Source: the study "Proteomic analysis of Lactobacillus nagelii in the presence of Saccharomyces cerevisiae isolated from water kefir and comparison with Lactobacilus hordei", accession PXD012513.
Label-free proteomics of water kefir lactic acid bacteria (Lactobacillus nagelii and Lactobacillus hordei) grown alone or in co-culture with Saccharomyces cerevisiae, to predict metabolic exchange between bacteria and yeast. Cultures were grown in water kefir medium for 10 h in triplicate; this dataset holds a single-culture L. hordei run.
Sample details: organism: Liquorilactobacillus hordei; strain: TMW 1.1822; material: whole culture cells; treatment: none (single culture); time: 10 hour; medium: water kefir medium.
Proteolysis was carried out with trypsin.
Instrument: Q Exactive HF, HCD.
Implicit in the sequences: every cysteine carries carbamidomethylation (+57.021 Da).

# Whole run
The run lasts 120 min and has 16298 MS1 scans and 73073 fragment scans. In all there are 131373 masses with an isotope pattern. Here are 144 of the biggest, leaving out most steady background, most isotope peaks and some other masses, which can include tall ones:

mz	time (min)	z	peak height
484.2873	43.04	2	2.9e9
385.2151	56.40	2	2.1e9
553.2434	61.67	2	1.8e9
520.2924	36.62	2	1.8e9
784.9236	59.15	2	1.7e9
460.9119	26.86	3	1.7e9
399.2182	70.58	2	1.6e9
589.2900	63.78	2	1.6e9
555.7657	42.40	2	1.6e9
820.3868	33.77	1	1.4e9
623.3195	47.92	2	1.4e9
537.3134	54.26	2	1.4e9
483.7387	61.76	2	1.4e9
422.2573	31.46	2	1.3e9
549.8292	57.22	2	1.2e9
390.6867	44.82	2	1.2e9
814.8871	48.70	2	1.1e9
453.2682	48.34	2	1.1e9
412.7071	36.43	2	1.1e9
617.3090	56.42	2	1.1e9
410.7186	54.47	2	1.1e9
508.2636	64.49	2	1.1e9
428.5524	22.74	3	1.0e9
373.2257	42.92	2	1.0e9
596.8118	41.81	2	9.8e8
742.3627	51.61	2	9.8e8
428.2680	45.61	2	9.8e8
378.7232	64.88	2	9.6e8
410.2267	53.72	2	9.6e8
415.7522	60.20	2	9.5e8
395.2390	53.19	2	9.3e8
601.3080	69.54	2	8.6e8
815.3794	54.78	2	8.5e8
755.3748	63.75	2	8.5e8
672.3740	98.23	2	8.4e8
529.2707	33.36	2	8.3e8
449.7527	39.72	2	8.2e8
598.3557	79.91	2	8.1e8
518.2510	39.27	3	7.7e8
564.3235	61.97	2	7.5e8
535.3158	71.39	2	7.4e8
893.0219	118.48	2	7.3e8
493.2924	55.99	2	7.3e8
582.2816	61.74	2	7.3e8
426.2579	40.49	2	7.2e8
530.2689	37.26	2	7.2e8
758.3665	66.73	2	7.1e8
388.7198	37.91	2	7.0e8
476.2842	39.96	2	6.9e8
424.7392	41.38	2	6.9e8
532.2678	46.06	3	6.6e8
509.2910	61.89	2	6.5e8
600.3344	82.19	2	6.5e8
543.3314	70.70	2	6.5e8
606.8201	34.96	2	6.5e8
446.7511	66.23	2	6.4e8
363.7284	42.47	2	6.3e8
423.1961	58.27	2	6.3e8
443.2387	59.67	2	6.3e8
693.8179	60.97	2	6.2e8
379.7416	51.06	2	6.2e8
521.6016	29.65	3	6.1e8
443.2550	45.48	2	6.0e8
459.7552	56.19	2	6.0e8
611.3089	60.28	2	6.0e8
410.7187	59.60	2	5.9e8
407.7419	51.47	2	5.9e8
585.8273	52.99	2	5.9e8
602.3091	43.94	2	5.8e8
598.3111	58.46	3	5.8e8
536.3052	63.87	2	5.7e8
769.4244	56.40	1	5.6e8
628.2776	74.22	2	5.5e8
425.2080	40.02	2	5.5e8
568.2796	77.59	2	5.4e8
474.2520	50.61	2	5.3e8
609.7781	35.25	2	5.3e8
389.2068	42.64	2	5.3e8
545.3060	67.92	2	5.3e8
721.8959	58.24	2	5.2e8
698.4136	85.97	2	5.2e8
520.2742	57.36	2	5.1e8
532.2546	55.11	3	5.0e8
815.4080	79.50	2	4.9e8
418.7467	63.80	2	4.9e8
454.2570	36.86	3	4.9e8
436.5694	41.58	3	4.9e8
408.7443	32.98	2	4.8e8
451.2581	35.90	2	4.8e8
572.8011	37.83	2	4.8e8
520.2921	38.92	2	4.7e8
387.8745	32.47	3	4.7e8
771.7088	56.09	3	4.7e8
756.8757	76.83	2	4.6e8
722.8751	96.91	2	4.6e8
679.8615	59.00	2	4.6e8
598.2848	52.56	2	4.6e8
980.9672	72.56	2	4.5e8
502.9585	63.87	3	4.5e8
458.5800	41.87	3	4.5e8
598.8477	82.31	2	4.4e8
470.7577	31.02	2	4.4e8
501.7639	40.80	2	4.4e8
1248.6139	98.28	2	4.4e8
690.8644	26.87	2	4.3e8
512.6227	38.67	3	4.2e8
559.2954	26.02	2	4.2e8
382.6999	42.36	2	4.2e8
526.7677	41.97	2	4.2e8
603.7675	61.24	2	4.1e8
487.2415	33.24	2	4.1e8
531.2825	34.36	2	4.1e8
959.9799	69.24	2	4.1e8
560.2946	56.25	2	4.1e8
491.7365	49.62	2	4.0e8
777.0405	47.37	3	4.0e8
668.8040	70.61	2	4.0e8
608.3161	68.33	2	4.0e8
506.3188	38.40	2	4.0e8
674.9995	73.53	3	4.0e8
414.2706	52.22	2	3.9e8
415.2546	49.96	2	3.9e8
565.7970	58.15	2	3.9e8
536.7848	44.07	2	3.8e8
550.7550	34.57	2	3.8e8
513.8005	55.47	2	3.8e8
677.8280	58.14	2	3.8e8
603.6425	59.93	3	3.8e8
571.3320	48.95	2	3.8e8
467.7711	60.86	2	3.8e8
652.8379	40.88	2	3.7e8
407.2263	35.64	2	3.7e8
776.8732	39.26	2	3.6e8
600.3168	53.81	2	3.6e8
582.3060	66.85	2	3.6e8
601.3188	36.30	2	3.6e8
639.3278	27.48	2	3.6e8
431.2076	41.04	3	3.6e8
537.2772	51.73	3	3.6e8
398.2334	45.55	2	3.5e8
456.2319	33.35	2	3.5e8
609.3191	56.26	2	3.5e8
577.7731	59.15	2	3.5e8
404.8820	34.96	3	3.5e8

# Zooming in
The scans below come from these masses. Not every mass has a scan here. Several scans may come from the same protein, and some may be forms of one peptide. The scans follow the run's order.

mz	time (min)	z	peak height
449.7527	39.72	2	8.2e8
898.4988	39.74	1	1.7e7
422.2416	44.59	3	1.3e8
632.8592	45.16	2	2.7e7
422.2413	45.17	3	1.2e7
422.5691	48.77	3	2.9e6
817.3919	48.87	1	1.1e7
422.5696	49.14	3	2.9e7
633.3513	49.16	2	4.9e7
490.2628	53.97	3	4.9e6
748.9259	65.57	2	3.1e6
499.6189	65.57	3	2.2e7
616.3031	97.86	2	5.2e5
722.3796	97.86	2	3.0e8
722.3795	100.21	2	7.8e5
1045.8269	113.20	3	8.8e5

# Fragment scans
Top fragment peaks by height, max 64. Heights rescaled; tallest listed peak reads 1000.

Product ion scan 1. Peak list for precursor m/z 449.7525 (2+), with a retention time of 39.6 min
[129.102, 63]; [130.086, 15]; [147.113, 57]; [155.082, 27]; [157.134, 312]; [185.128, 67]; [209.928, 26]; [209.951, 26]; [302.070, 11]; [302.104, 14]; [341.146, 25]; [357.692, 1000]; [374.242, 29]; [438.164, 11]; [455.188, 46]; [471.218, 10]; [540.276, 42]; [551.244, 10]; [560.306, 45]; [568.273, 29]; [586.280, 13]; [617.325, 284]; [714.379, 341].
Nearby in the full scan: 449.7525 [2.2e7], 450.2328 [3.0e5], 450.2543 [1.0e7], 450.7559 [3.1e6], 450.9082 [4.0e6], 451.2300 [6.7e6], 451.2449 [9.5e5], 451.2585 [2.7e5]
Peak annotations:
  129.102 y1-H2O
  130.086 y1-NH3
  147.113 y1
  155.082 int(PG)
  157.134 a2
  185.128 b2
  341.146 int(PGGE)
  357.692 y7^2
  374.242 y3
  455.188 int(PGGEN)
  560.306 y5
  568.273 int(PGGENL)
  617.325 y6
  714.379 y7
Hits:
1. AIPGGENLK (99%)
Protein: 2,3-bisphosphoglycerate-dependent phosphoglycerate mutase (gpmA, A0A3S6QQX4, Liquorilactobacillus hordei)

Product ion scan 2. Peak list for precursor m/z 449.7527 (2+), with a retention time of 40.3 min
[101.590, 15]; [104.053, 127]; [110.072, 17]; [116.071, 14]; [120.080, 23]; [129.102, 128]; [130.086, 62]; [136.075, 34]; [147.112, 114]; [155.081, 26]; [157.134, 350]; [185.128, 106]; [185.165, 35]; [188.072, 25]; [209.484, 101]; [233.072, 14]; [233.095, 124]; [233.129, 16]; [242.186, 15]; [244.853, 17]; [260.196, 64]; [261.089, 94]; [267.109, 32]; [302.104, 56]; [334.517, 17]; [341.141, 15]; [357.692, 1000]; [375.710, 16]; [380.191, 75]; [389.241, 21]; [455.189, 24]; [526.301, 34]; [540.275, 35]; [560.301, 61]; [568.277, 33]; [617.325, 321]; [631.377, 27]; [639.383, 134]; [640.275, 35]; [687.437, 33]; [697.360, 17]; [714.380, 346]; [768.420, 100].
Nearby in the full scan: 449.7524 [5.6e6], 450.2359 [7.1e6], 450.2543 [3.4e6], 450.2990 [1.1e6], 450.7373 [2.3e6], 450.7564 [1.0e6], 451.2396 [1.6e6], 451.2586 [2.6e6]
The same precursor as scan 1. Recurring here: scan 1's b2, y1, y5, y6, y7 and y7^2.
Peak annotations:
  129.102 y1-H2O
  130.086 y1-NH3
  147.112 y1
  155.081 int(PG)
  157.134 a2
  185.128 b2
  242.186 y2-H2O
  260.196 y2
  357.692 y7^2
  455.189 int(PGGEN)
  560.301 y5
  617.325 y6
  714.380 y7
Hits:
1. AIPGGENLK (99%)
Protein: 2,3-bisphosphoglycerate-dependent phosphoglycerate mutase (gpmA, A0A3S6QQX4, Liquorilactobacillus hordei)
Probable co-eluting peptide: MELHELK (2+), giving b2 261.089, y3 389.241, y4 526.301, y5 639.383, b5 640.275, y6 768.420

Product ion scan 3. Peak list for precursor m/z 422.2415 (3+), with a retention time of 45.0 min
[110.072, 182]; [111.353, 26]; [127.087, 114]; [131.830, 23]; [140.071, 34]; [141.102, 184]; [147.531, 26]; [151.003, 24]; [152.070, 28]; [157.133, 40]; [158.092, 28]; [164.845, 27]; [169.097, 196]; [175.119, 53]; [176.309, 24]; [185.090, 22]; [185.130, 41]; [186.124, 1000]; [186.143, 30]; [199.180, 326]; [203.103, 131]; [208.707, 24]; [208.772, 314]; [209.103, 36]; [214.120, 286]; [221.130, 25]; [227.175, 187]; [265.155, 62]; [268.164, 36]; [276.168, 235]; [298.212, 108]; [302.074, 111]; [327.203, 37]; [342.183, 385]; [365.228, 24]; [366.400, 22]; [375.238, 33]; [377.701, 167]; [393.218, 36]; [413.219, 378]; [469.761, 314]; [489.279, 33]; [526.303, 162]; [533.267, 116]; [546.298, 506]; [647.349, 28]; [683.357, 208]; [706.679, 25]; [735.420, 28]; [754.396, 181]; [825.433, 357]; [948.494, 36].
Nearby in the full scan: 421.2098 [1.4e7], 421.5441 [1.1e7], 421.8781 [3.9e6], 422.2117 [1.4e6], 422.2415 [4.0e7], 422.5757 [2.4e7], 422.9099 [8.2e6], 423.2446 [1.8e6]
Peak annotations:
  110.072 imm(H)
  157.133 int(IA-CO)
  158.092 y1-NH3
  175.119 y1
  185.130 int(IA)
  186.124 a2
  199.180 int(II-CO)
  209.103 int(AH)
  214.120 b2
  227.175 int(II)
  298.212 int(IIA)
  327.203 b3
  342.183 y6^2
  375.238 y3
  377.701 y7^2
  413.219 y8^2
  469.761 y9^2
  489.279 y4
  526.303 y10^2
  546.298 y5
  683.357 y6
  754.396 y7
  825.433 y8
Hits:
1. NVIIAAHGNSLR (99%)
Protein: 2,3-bisphosphoglycerate-dependent phosphoglycerate mutase (gpmA, A0A3S6QQX4, Liquorilactobacillus hordei)

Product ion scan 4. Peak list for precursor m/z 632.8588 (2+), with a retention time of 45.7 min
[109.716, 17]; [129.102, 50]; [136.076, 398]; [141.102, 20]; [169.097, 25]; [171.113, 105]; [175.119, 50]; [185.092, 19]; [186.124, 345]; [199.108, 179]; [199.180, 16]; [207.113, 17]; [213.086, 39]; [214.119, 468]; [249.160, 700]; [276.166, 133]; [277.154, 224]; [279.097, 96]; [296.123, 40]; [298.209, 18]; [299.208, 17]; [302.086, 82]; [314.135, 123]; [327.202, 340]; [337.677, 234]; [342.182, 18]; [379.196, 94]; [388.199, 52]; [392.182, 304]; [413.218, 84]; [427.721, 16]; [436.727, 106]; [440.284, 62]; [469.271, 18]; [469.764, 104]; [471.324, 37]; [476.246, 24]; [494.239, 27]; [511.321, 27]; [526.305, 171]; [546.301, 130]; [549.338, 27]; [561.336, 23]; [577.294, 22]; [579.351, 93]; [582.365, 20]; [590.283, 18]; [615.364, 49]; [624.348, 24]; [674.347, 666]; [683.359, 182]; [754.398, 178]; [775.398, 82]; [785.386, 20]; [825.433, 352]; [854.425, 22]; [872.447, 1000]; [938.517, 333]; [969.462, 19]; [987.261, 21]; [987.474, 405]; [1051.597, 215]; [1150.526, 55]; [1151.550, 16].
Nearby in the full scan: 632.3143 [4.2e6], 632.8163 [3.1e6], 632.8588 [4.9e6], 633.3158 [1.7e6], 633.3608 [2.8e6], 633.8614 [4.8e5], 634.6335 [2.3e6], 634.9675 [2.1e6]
Same neutral mass as scan 3, at another charge. Recurring here: that scan's y5, y6, y6^2, y7, y8, y8^2, y9^2 and y10^2.
Peak annotations:
  175.119 y1
  186.124 a2
  214.119 b2
  299.208 a3
  327.202 b3
  342.182 y6^2
  413.218 y8^2
  440.284 b4
  469.764 y9^2
  511.321 b5
  526.305 y10^2
  546.301 y5
  582.365 b6
  624.348 precursor-NH3^2
  683.359 y6
  754.398 y7
  825.433 y8
  938.517 y9
  1051.597 y10
Hits:
1. NVIIAAHGNSLR (99%)
Protein: 2,3-bisphosphoglycerate-dependent phosphoglycerate mutase (gpmA, A0A3S6QQX4, Liquorilactobacillus hordei)

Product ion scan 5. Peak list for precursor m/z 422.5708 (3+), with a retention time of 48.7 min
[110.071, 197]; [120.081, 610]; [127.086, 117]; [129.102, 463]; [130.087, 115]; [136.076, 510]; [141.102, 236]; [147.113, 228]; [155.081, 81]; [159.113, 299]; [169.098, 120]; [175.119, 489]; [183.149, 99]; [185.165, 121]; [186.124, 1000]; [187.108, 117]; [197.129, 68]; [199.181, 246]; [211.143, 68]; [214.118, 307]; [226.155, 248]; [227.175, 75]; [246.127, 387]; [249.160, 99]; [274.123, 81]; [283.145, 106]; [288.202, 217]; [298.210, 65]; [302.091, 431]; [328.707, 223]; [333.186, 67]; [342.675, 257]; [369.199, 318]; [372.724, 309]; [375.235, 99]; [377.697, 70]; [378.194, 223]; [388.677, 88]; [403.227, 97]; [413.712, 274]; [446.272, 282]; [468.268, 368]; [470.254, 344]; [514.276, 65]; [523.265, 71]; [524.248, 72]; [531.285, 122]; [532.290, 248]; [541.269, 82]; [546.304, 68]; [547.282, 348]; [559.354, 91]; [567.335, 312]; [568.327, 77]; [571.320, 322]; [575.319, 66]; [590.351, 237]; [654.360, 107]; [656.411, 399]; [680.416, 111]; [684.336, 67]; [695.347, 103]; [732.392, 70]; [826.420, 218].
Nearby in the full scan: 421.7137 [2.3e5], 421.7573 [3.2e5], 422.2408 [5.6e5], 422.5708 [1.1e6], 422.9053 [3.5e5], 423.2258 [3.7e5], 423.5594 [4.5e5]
Against scan 4, this peptide measures about 0.99 Da heavier. Shared peaks include that scan's b2 and y1. Moved by the same mass, divided by the ion's charge: that scan's y5 to 547.282, y6 to 684.336, y6^2 to 342.675, y8 to 826.420, y8^2 to 413.712.
Peak annotations:
  110.071 imm(H)
  175.119 y1
  186.124 a2
  214.118 b2
  288.202 y2
  298.210 int(IIA)
  342.675 y6^2
  375.235 y3
  378.194 y7^2
  413.712 y8^2
  470.254 y9^2
  546.304 b11^2
  547.282 y5
  684.336 y6
  826.420 y8
Hits:
1. NVIIAAHGN(+0.98)SLR (95%)
Protein: 2,3-bisphosphoglycerate-dependent phosphoglycerate mutase (gpmA, A0A3S6QQX4, Liquorilactobacillus hordei)

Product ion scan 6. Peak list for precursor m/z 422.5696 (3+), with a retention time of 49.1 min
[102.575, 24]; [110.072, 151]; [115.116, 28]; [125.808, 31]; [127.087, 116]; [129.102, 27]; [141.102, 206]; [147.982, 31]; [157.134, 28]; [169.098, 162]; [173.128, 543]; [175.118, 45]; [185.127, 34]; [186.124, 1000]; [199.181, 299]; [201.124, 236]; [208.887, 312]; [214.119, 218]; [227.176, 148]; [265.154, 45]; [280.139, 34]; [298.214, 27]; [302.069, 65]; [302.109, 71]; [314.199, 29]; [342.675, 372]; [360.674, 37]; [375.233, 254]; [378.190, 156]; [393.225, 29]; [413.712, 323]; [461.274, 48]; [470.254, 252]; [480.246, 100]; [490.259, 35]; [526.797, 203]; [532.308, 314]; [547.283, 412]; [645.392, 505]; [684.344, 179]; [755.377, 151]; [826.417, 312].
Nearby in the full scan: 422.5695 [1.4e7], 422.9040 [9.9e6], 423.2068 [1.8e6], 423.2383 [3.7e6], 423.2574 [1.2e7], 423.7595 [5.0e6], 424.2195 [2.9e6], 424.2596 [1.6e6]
Same precursor as scan 5 and at about the same time. The peaks in common include scan 5's y3, y5, y6, y6^2, y7^2, y8, y8^2 and y9^2.
Peak annotations:
  110.072 imm(H)
  157.134 int(IA-CO)
  173.128 int(SL-CO)
  175.118 y1
  185.127 int(IA)
  186.124 a2
  199.181 int(II-CO)
  201.124 int(SL)
  214.119 b2
  227.176 int(II)
  280.139 int(AAH)
  298.214 int(IIA)
  342.675 y6^2
  375.233 y3
  378.190 y7^2
  393.225 int(IAAH)
  413.712 y8^2
  470.254 y9^2
  490.259 y4
  526.797 y10^2
  547.283 y5
  684.344 y6
  755.377 y7
  826.417 y8
Hits:
1. NVIIAAHGN(+0.98)SLR (99%)
Protein: 2,3-bisphosphoglycerate-dependent phosphoglycerate mutase (gpmA, A0A3S6QQX4, Liquorilactobacillus hordei)

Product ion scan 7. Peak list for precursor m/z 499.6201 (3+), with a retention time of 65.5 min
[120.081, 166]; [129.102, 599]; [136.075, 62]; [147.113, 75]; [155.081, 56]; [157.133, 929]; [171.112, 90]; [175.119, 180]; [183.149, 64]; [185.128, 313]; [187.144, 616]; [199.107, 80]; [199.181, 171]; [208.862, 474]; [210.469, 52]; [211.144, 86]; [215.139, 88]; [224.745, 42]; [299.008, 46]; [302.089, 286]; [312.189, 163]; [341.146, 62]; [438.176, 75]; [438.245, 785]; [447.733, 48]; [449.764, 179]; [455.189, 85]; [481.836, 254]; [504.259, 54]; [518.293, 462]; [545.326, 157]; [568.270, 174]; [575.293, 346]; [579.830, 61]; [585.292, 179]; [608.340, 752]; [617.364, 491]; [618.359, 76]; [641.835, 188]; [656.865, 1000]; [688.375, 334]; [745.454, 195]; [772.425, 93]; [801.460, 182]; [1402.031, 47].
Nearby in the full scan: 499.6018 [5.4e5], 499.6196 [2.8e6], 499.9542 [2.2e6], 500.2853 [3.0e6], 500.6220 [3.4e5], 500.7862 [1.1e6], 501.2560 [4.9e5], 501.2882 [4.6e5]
Compared with scan 2, this peptide measures about 598.35 Da heavier. Shared peaks include that scan's b2. Moved by the same mass, divided by the ion's charge: scan 2's y1 to 745.454 (y6 here), y7^2 to 656.865 (y12^2 here).
Peak annotations:
  155.081 int(PG)
  157.133 a2
  175.119 y1
  183.149 int(IP-CO)
  185.128 b2
  187.144 int(TL-CO)
  211.144 int(IP)
  215.139 int(TL)
  341.146 int(PGGE)
  438.245 y12^3
  455.189 int(PGGEN)
  518.293 y4
  568.270 int(PGGENL)
  579.830 y10^2
  608.340 y11^2
  617.364 y5
  656.865 y12^2
  745.454 y6
Hits:
1. AIPGGENLKVTLER (99%)
Protein: 2,3-bisphosphoglycerate-dependent phosphoglycerate mutase (gpmA, A0A3S6QQX4, Liquorilactobacillus hordei)
Probable co-eluting peptide: TPIIAGNWK (2+), giving y1 147.113, b2 199.107, b3 312.189, y4 504.259, y5 575.293, y6 688.375, y7 801.460

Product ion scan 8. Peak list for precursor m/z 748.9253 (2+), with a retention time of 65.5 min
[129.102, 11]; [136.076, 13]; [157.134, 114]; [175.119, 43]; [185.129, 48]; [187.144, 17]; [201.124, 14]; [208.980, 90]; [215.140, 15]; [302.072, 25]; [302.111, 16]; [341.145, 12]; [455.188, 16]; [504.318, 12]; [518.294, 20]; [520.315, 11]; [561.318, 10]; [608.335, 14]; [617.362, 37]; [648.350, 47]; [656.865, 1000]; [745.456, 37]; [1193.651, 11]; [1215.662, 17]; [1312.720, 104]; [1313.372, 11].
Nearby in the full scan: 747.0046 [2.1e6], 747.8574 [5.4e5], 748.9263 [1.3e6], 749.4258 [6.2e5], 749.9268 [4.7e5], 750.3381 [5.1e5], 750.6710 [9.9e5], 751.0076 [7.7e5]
Same neutral mass as scan 7, in a different charge state and at about the same time. Recurring here: scan 7's b2, y1, y4, y5, y6, y11^2 and y12^2.
Peak annotations:
  157.134 a2
  175.119 y1
  185.129 b2
  187.144 int(TL-CO)
  201.124 int(VT)
  215.140 int(TL)
  341.145 int(PGGE)
  455.188 int(PGGEN)
  518.294 y4
  608.335 y11^2
  617.362 y5
  648.350 y12-NH3^2
  656.865 y12^2
  745.456 y6
  1215.662 y11
  1312.720 y12
Hits:
1. AIPGGENLKVTLER (90%)
Protein: 2,3-bisphosphoglycerate-dependent phosphoglycerate mutase (gpmA, A0A3S6QQX4, Liquorilactobacillus hordei)

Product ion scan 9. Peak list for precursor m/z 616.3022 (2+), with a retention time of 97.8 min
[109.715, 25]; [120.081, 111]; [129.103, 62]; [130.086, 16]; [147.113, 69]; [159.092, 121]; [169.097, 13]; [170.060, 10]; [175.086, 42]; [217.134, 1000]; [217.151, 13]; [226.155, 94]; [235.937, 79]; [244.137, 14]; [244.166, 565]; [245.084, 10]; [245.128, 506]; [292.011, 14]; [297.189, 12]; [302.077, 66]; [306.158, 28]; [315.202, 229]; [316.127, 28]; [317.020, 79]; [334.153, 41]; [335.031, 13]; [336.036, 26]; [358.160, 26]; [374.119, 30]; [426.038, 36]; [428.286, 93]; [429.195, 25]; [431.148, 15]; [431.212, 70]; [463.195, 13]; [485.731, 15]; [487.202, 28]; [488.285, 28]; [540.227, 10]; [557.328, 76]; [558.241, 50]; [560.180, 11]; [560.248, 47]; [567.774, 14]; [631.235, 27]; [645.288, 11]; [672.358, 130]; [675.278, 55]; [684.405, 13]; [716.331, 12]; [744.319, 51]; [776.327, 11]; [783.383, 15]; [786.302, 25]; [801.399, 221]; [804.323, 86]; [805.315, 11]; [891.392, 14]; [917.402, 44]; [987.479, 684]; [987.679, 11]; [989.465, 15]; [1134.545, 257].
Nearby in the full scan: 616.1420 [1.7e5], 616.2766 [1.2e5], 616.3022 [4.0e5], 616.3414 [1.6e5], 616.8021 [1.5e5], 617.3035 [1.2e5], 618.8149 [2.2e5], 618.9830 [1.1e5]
Peak annotations:
  120.081 imm(F)
  129.103 y1-H2O
  130.086 y1-NH3
  147.113 y1
  159.092 imm(W)
  169.097 int(AP)
  217.134 a2
  226.155 y2-H2O
  244.166 y2
  245.128 b2
  306.158 int(FW-CO)
  315.202 y3
  316.127 int(WE)
  334.153 int(FW)
  358.160 int(DEI)
  374.119 int(EDE)
  428.286 y4
  429.195 int(DEIA)
  431.212 b3
  463.195 int(FWE)
  485.731 y8-NH3^2
  487.202 int(EDEI)
  557.328 y5
  560.248 b4
  567.774 y9^2
  672.358 y6
  675.278 b5
  776.327 a6
  783.383 y7-H2O
  786.302 b6-H2O
  801.399 y7
  804.323 b6
  917.402 b7
  987.479 y8
  1134.545 y9
Hits:
1. PFWEDEIAPK (99%)
Protein: 2,3-bisphosphoglycerate-dependent phosphoglycerate mutase (gpmA, A0A3S6QQX4, Liquorilactobacillus hordei)

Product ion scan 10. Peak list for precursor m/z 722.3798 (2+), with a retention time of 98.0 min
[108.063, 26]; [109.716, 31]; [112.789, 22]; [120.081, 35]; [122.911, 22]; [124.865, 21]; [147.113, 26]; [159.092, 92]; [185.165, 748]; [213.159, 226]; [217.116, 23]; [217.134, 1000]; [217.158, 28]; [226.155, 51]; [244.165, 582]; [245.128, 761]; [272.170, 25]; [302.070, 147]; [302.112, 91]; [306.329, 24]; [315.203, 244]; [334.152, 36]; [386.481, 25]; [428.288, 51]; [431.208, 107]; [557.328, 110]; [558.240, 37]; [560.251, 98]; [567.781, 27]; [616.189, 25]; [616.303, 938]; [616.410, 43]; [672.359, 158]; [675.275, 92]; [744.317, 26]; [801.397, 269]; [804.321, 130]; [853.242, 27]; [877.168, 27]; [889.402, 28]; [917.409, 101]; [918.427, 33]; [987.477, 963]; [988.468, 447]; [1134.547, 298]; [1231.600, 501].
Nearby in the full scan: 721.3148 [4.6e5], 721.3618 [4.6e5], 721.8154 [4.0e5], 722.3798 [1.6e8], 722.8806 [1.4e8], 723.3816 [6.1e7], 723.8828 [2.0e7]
Against scan 9, this peptide measures about 212.16 Da heavier. The two peak together, so the shorter may have broken off the longer in the ion source. The peaks in common include that scan's y3, y4, y5, y6, y7, y8, y9 and y9^2.
Peak annotations:
  120.081 imm(F)
  147.113 y1
  159.092 imm(W)
  185.165 a2
  213.159 b2
  217.134 int(PF-CO)
  226.155 y2-H2O
  244.165 y2
  245.128 int(PF)
  315.203 y3
  334.152 int(FW)
  428.288 y4
  431.208 int(PFW)
  557.328 y5
  560.251 int(PFWE)
  567.781 y9^2
  616.303 y10^2
  672.359 y6
  675.275 int(PFWED)
  801.397 y7
  804.321 int(PFWEDE)
  987.477 y8
  1134.547 y9
  1231.600 y10
Hits:
1. VIPFWEDEIAPK (99%)
Protein: 2,3-bisphosphoglycerate-dependent phosphoglycerate mutase (gpmA, A0A3S6QQX4, Liquorilactobacillus hordei)

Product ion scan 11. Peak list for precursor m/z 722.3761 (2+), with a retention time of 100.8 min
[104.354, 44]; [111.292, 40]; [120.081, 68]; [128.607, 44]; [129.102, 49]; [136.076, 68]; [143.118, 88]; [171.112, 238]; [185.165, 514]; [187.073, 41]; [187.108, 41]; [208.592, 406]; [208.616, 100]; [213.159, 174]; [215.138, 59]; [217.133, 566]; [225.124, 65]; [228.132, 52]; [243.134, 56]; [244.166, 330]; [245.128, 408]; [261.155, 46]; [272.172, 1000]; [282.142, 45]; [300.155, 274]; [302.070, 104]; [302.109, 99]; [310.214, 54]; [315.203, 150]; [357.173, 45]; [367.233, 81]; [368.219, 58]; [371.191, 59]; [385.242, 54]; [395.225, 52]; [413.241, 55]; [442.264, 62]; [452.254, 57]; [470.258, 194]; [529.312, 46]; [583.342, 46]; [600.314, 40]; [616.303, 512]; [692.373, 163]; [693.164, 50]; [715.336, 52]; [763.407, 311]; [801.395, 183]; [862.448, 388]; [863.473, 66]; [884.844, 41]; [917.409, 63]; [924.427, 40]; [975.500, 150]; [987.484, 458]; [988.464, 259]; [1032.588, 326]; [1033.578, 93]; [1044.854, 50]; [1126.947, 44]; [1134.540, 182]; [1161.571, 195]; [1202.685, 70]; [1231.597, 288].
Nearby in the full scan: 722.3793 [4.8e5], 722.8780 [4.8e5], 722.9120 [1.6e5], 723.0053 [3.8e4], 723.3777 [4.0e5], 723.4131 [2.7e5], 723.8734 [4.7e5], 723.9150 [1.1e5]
Same precursor as scan 10, but 3 min later. Recurring here: that scan's b2, y2, y3, y7, y8, y9, y10 and y10^2.
Peak annotations:
  120.081 imm(F)
  129.102 y1-H2O
  185.165 a2
  213.159 b2
  244.166 y2
  310.214 b3
  315.203 y3
  616.303 y10^2
  801.395 y7
  987.484 y8
  1134.540 y9
  1231.597 y10
Hits:
1. VIPFWEDEIAPK (99%)
Protein: 2,3-bisphosphoglycerate-dependent phosphoglycerate mutase (gpmA, A0A3S6QQX4, Liquorilactobacillus hordei)
Probable co-eluting peptide: VALGELFDVNDPR (2+), giving b2 171.112, y2 272.172, b5 470.258, b6 583.342, y5 600.314, y6 715.336

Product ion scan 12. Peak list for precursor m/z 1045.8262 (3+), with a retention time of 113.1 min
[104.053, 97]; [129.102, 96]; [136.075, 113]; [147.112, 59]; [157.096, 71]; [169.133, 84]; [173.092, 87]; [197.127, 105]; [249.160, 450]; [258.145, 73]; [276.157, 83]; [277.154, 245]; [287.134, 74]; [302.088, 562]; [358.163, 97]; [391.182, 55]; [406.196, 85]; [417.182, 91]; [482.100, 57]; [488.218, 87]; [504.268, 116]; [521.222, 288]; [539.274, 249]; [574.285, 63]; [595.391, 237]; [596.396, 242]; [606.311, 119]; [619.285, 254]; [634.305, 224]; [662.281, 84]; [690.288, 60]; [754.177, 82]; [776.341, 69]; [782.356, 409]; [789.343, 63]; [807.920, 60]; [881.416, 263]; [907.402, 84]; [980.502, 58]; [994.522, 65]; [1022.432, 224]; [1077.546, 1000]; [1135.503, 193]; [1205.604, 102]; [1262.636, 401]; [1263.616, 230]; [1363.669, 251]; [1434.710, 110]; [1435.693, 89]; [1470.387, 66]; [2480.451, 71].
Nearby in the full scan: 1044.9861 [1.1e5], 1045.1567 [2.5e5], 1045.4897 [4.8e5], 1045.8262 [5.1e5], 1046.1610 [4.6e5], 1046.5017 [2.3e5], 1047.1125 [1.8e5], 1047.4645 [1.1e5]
Peak annotations:
  104.053 imm(M)
  129.102 y1-H2O
  136.075 imm(Y)
  147.112 y1
  157.096 int(GV)
  169.133 int(PV-CO)
  173.092 int(AT)
  197.127 int(PV)
  249.160 a2
  258.145 y2-H2O
  276.157 y2
  277.154 b2
  287.134 int(TGQ)
  358.163 int(IED)
  391.182 y3
  406.196 b3
  417.182 int(DIMG)
  504.268 y4
  521.222 b4
  539.274 y9^2
  574.285 int(PVVYD)
  606.311 a5
  619.285 y5
  634.305 b5
  782.356 y6
  881.416 y7
  907.402 b8
  980.502 y8
  1022.432 b9
  1077.546 y9
  1135.503 b10
  1205.604 y10
  1262.636 y11
  1363.669 y12
  1434.710 y13
Hits:
1. YIEDISDADIMGVEM(+15.99)ATGQPVVYDLDEK selected as M+3 (75%)
2. YIEDISDADIM(+15.99)GVEMATGQPVVYDLDEK selected as M+3 (10%)
These differ only in where the modification sits.
Protein: 2,3-bisphosphoglycerate-dependent phosphoglycerate mutase (gpmA, A0A3S6QQX4, Liquorilactobacillus hordei)

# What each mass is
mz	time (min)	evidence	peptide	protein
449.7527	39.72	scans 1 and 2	AIPGGENLK	gpmA
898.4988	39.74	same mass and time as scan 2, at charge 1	AIPGGENLK	gpmA
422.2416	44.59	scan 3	NVIIAAHGNSLR	gpmA
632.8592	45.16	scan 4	NVIIAAHGNSLR	gpmA
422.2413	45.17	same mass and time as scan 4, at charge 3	NVIIAAHGNSLR	gpmA
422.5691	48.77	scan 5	NVIIAAHGN(+0.98)SLR	gpmA
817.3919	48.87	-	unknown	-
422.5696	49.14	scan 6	NVIIAAHGN(+0.98)SLR	gpmA
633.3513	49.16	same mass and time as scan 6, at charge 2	NVIIAAHGN(+0.98)SLR	gpmA
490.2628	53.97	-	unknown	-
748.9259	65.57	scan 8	AIPGGENLKVTLER	gpmA
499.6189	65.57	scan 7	AIPGGENLKVTLER	gpmA
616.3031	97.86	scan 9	PFWEDEIAPK	gpmA
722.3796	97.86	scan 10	VIPFWEDEIAPK	gpmA
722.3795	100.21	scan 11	VIPFWEDEIAPK	gpmA
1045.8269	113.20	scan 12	YIEDISDADIMGVEM(+15.99)ATGQPVVYDLDEK selected as M+3 (site uncertain)	gpmA

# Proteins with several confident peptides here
- Scans 1, 2, 3, 4, 5, 6, 7, 8, 9, 10, 11 and 12: 6 peptides of 2,3-bisphosphoglycerate-dependent phosphoglycerate mutase (gpmA, A0A3S6QQX4, Liquorilactobacillus hordei). These scans cover residues 145-170, 176-187 and 192-219 of its 228 residues.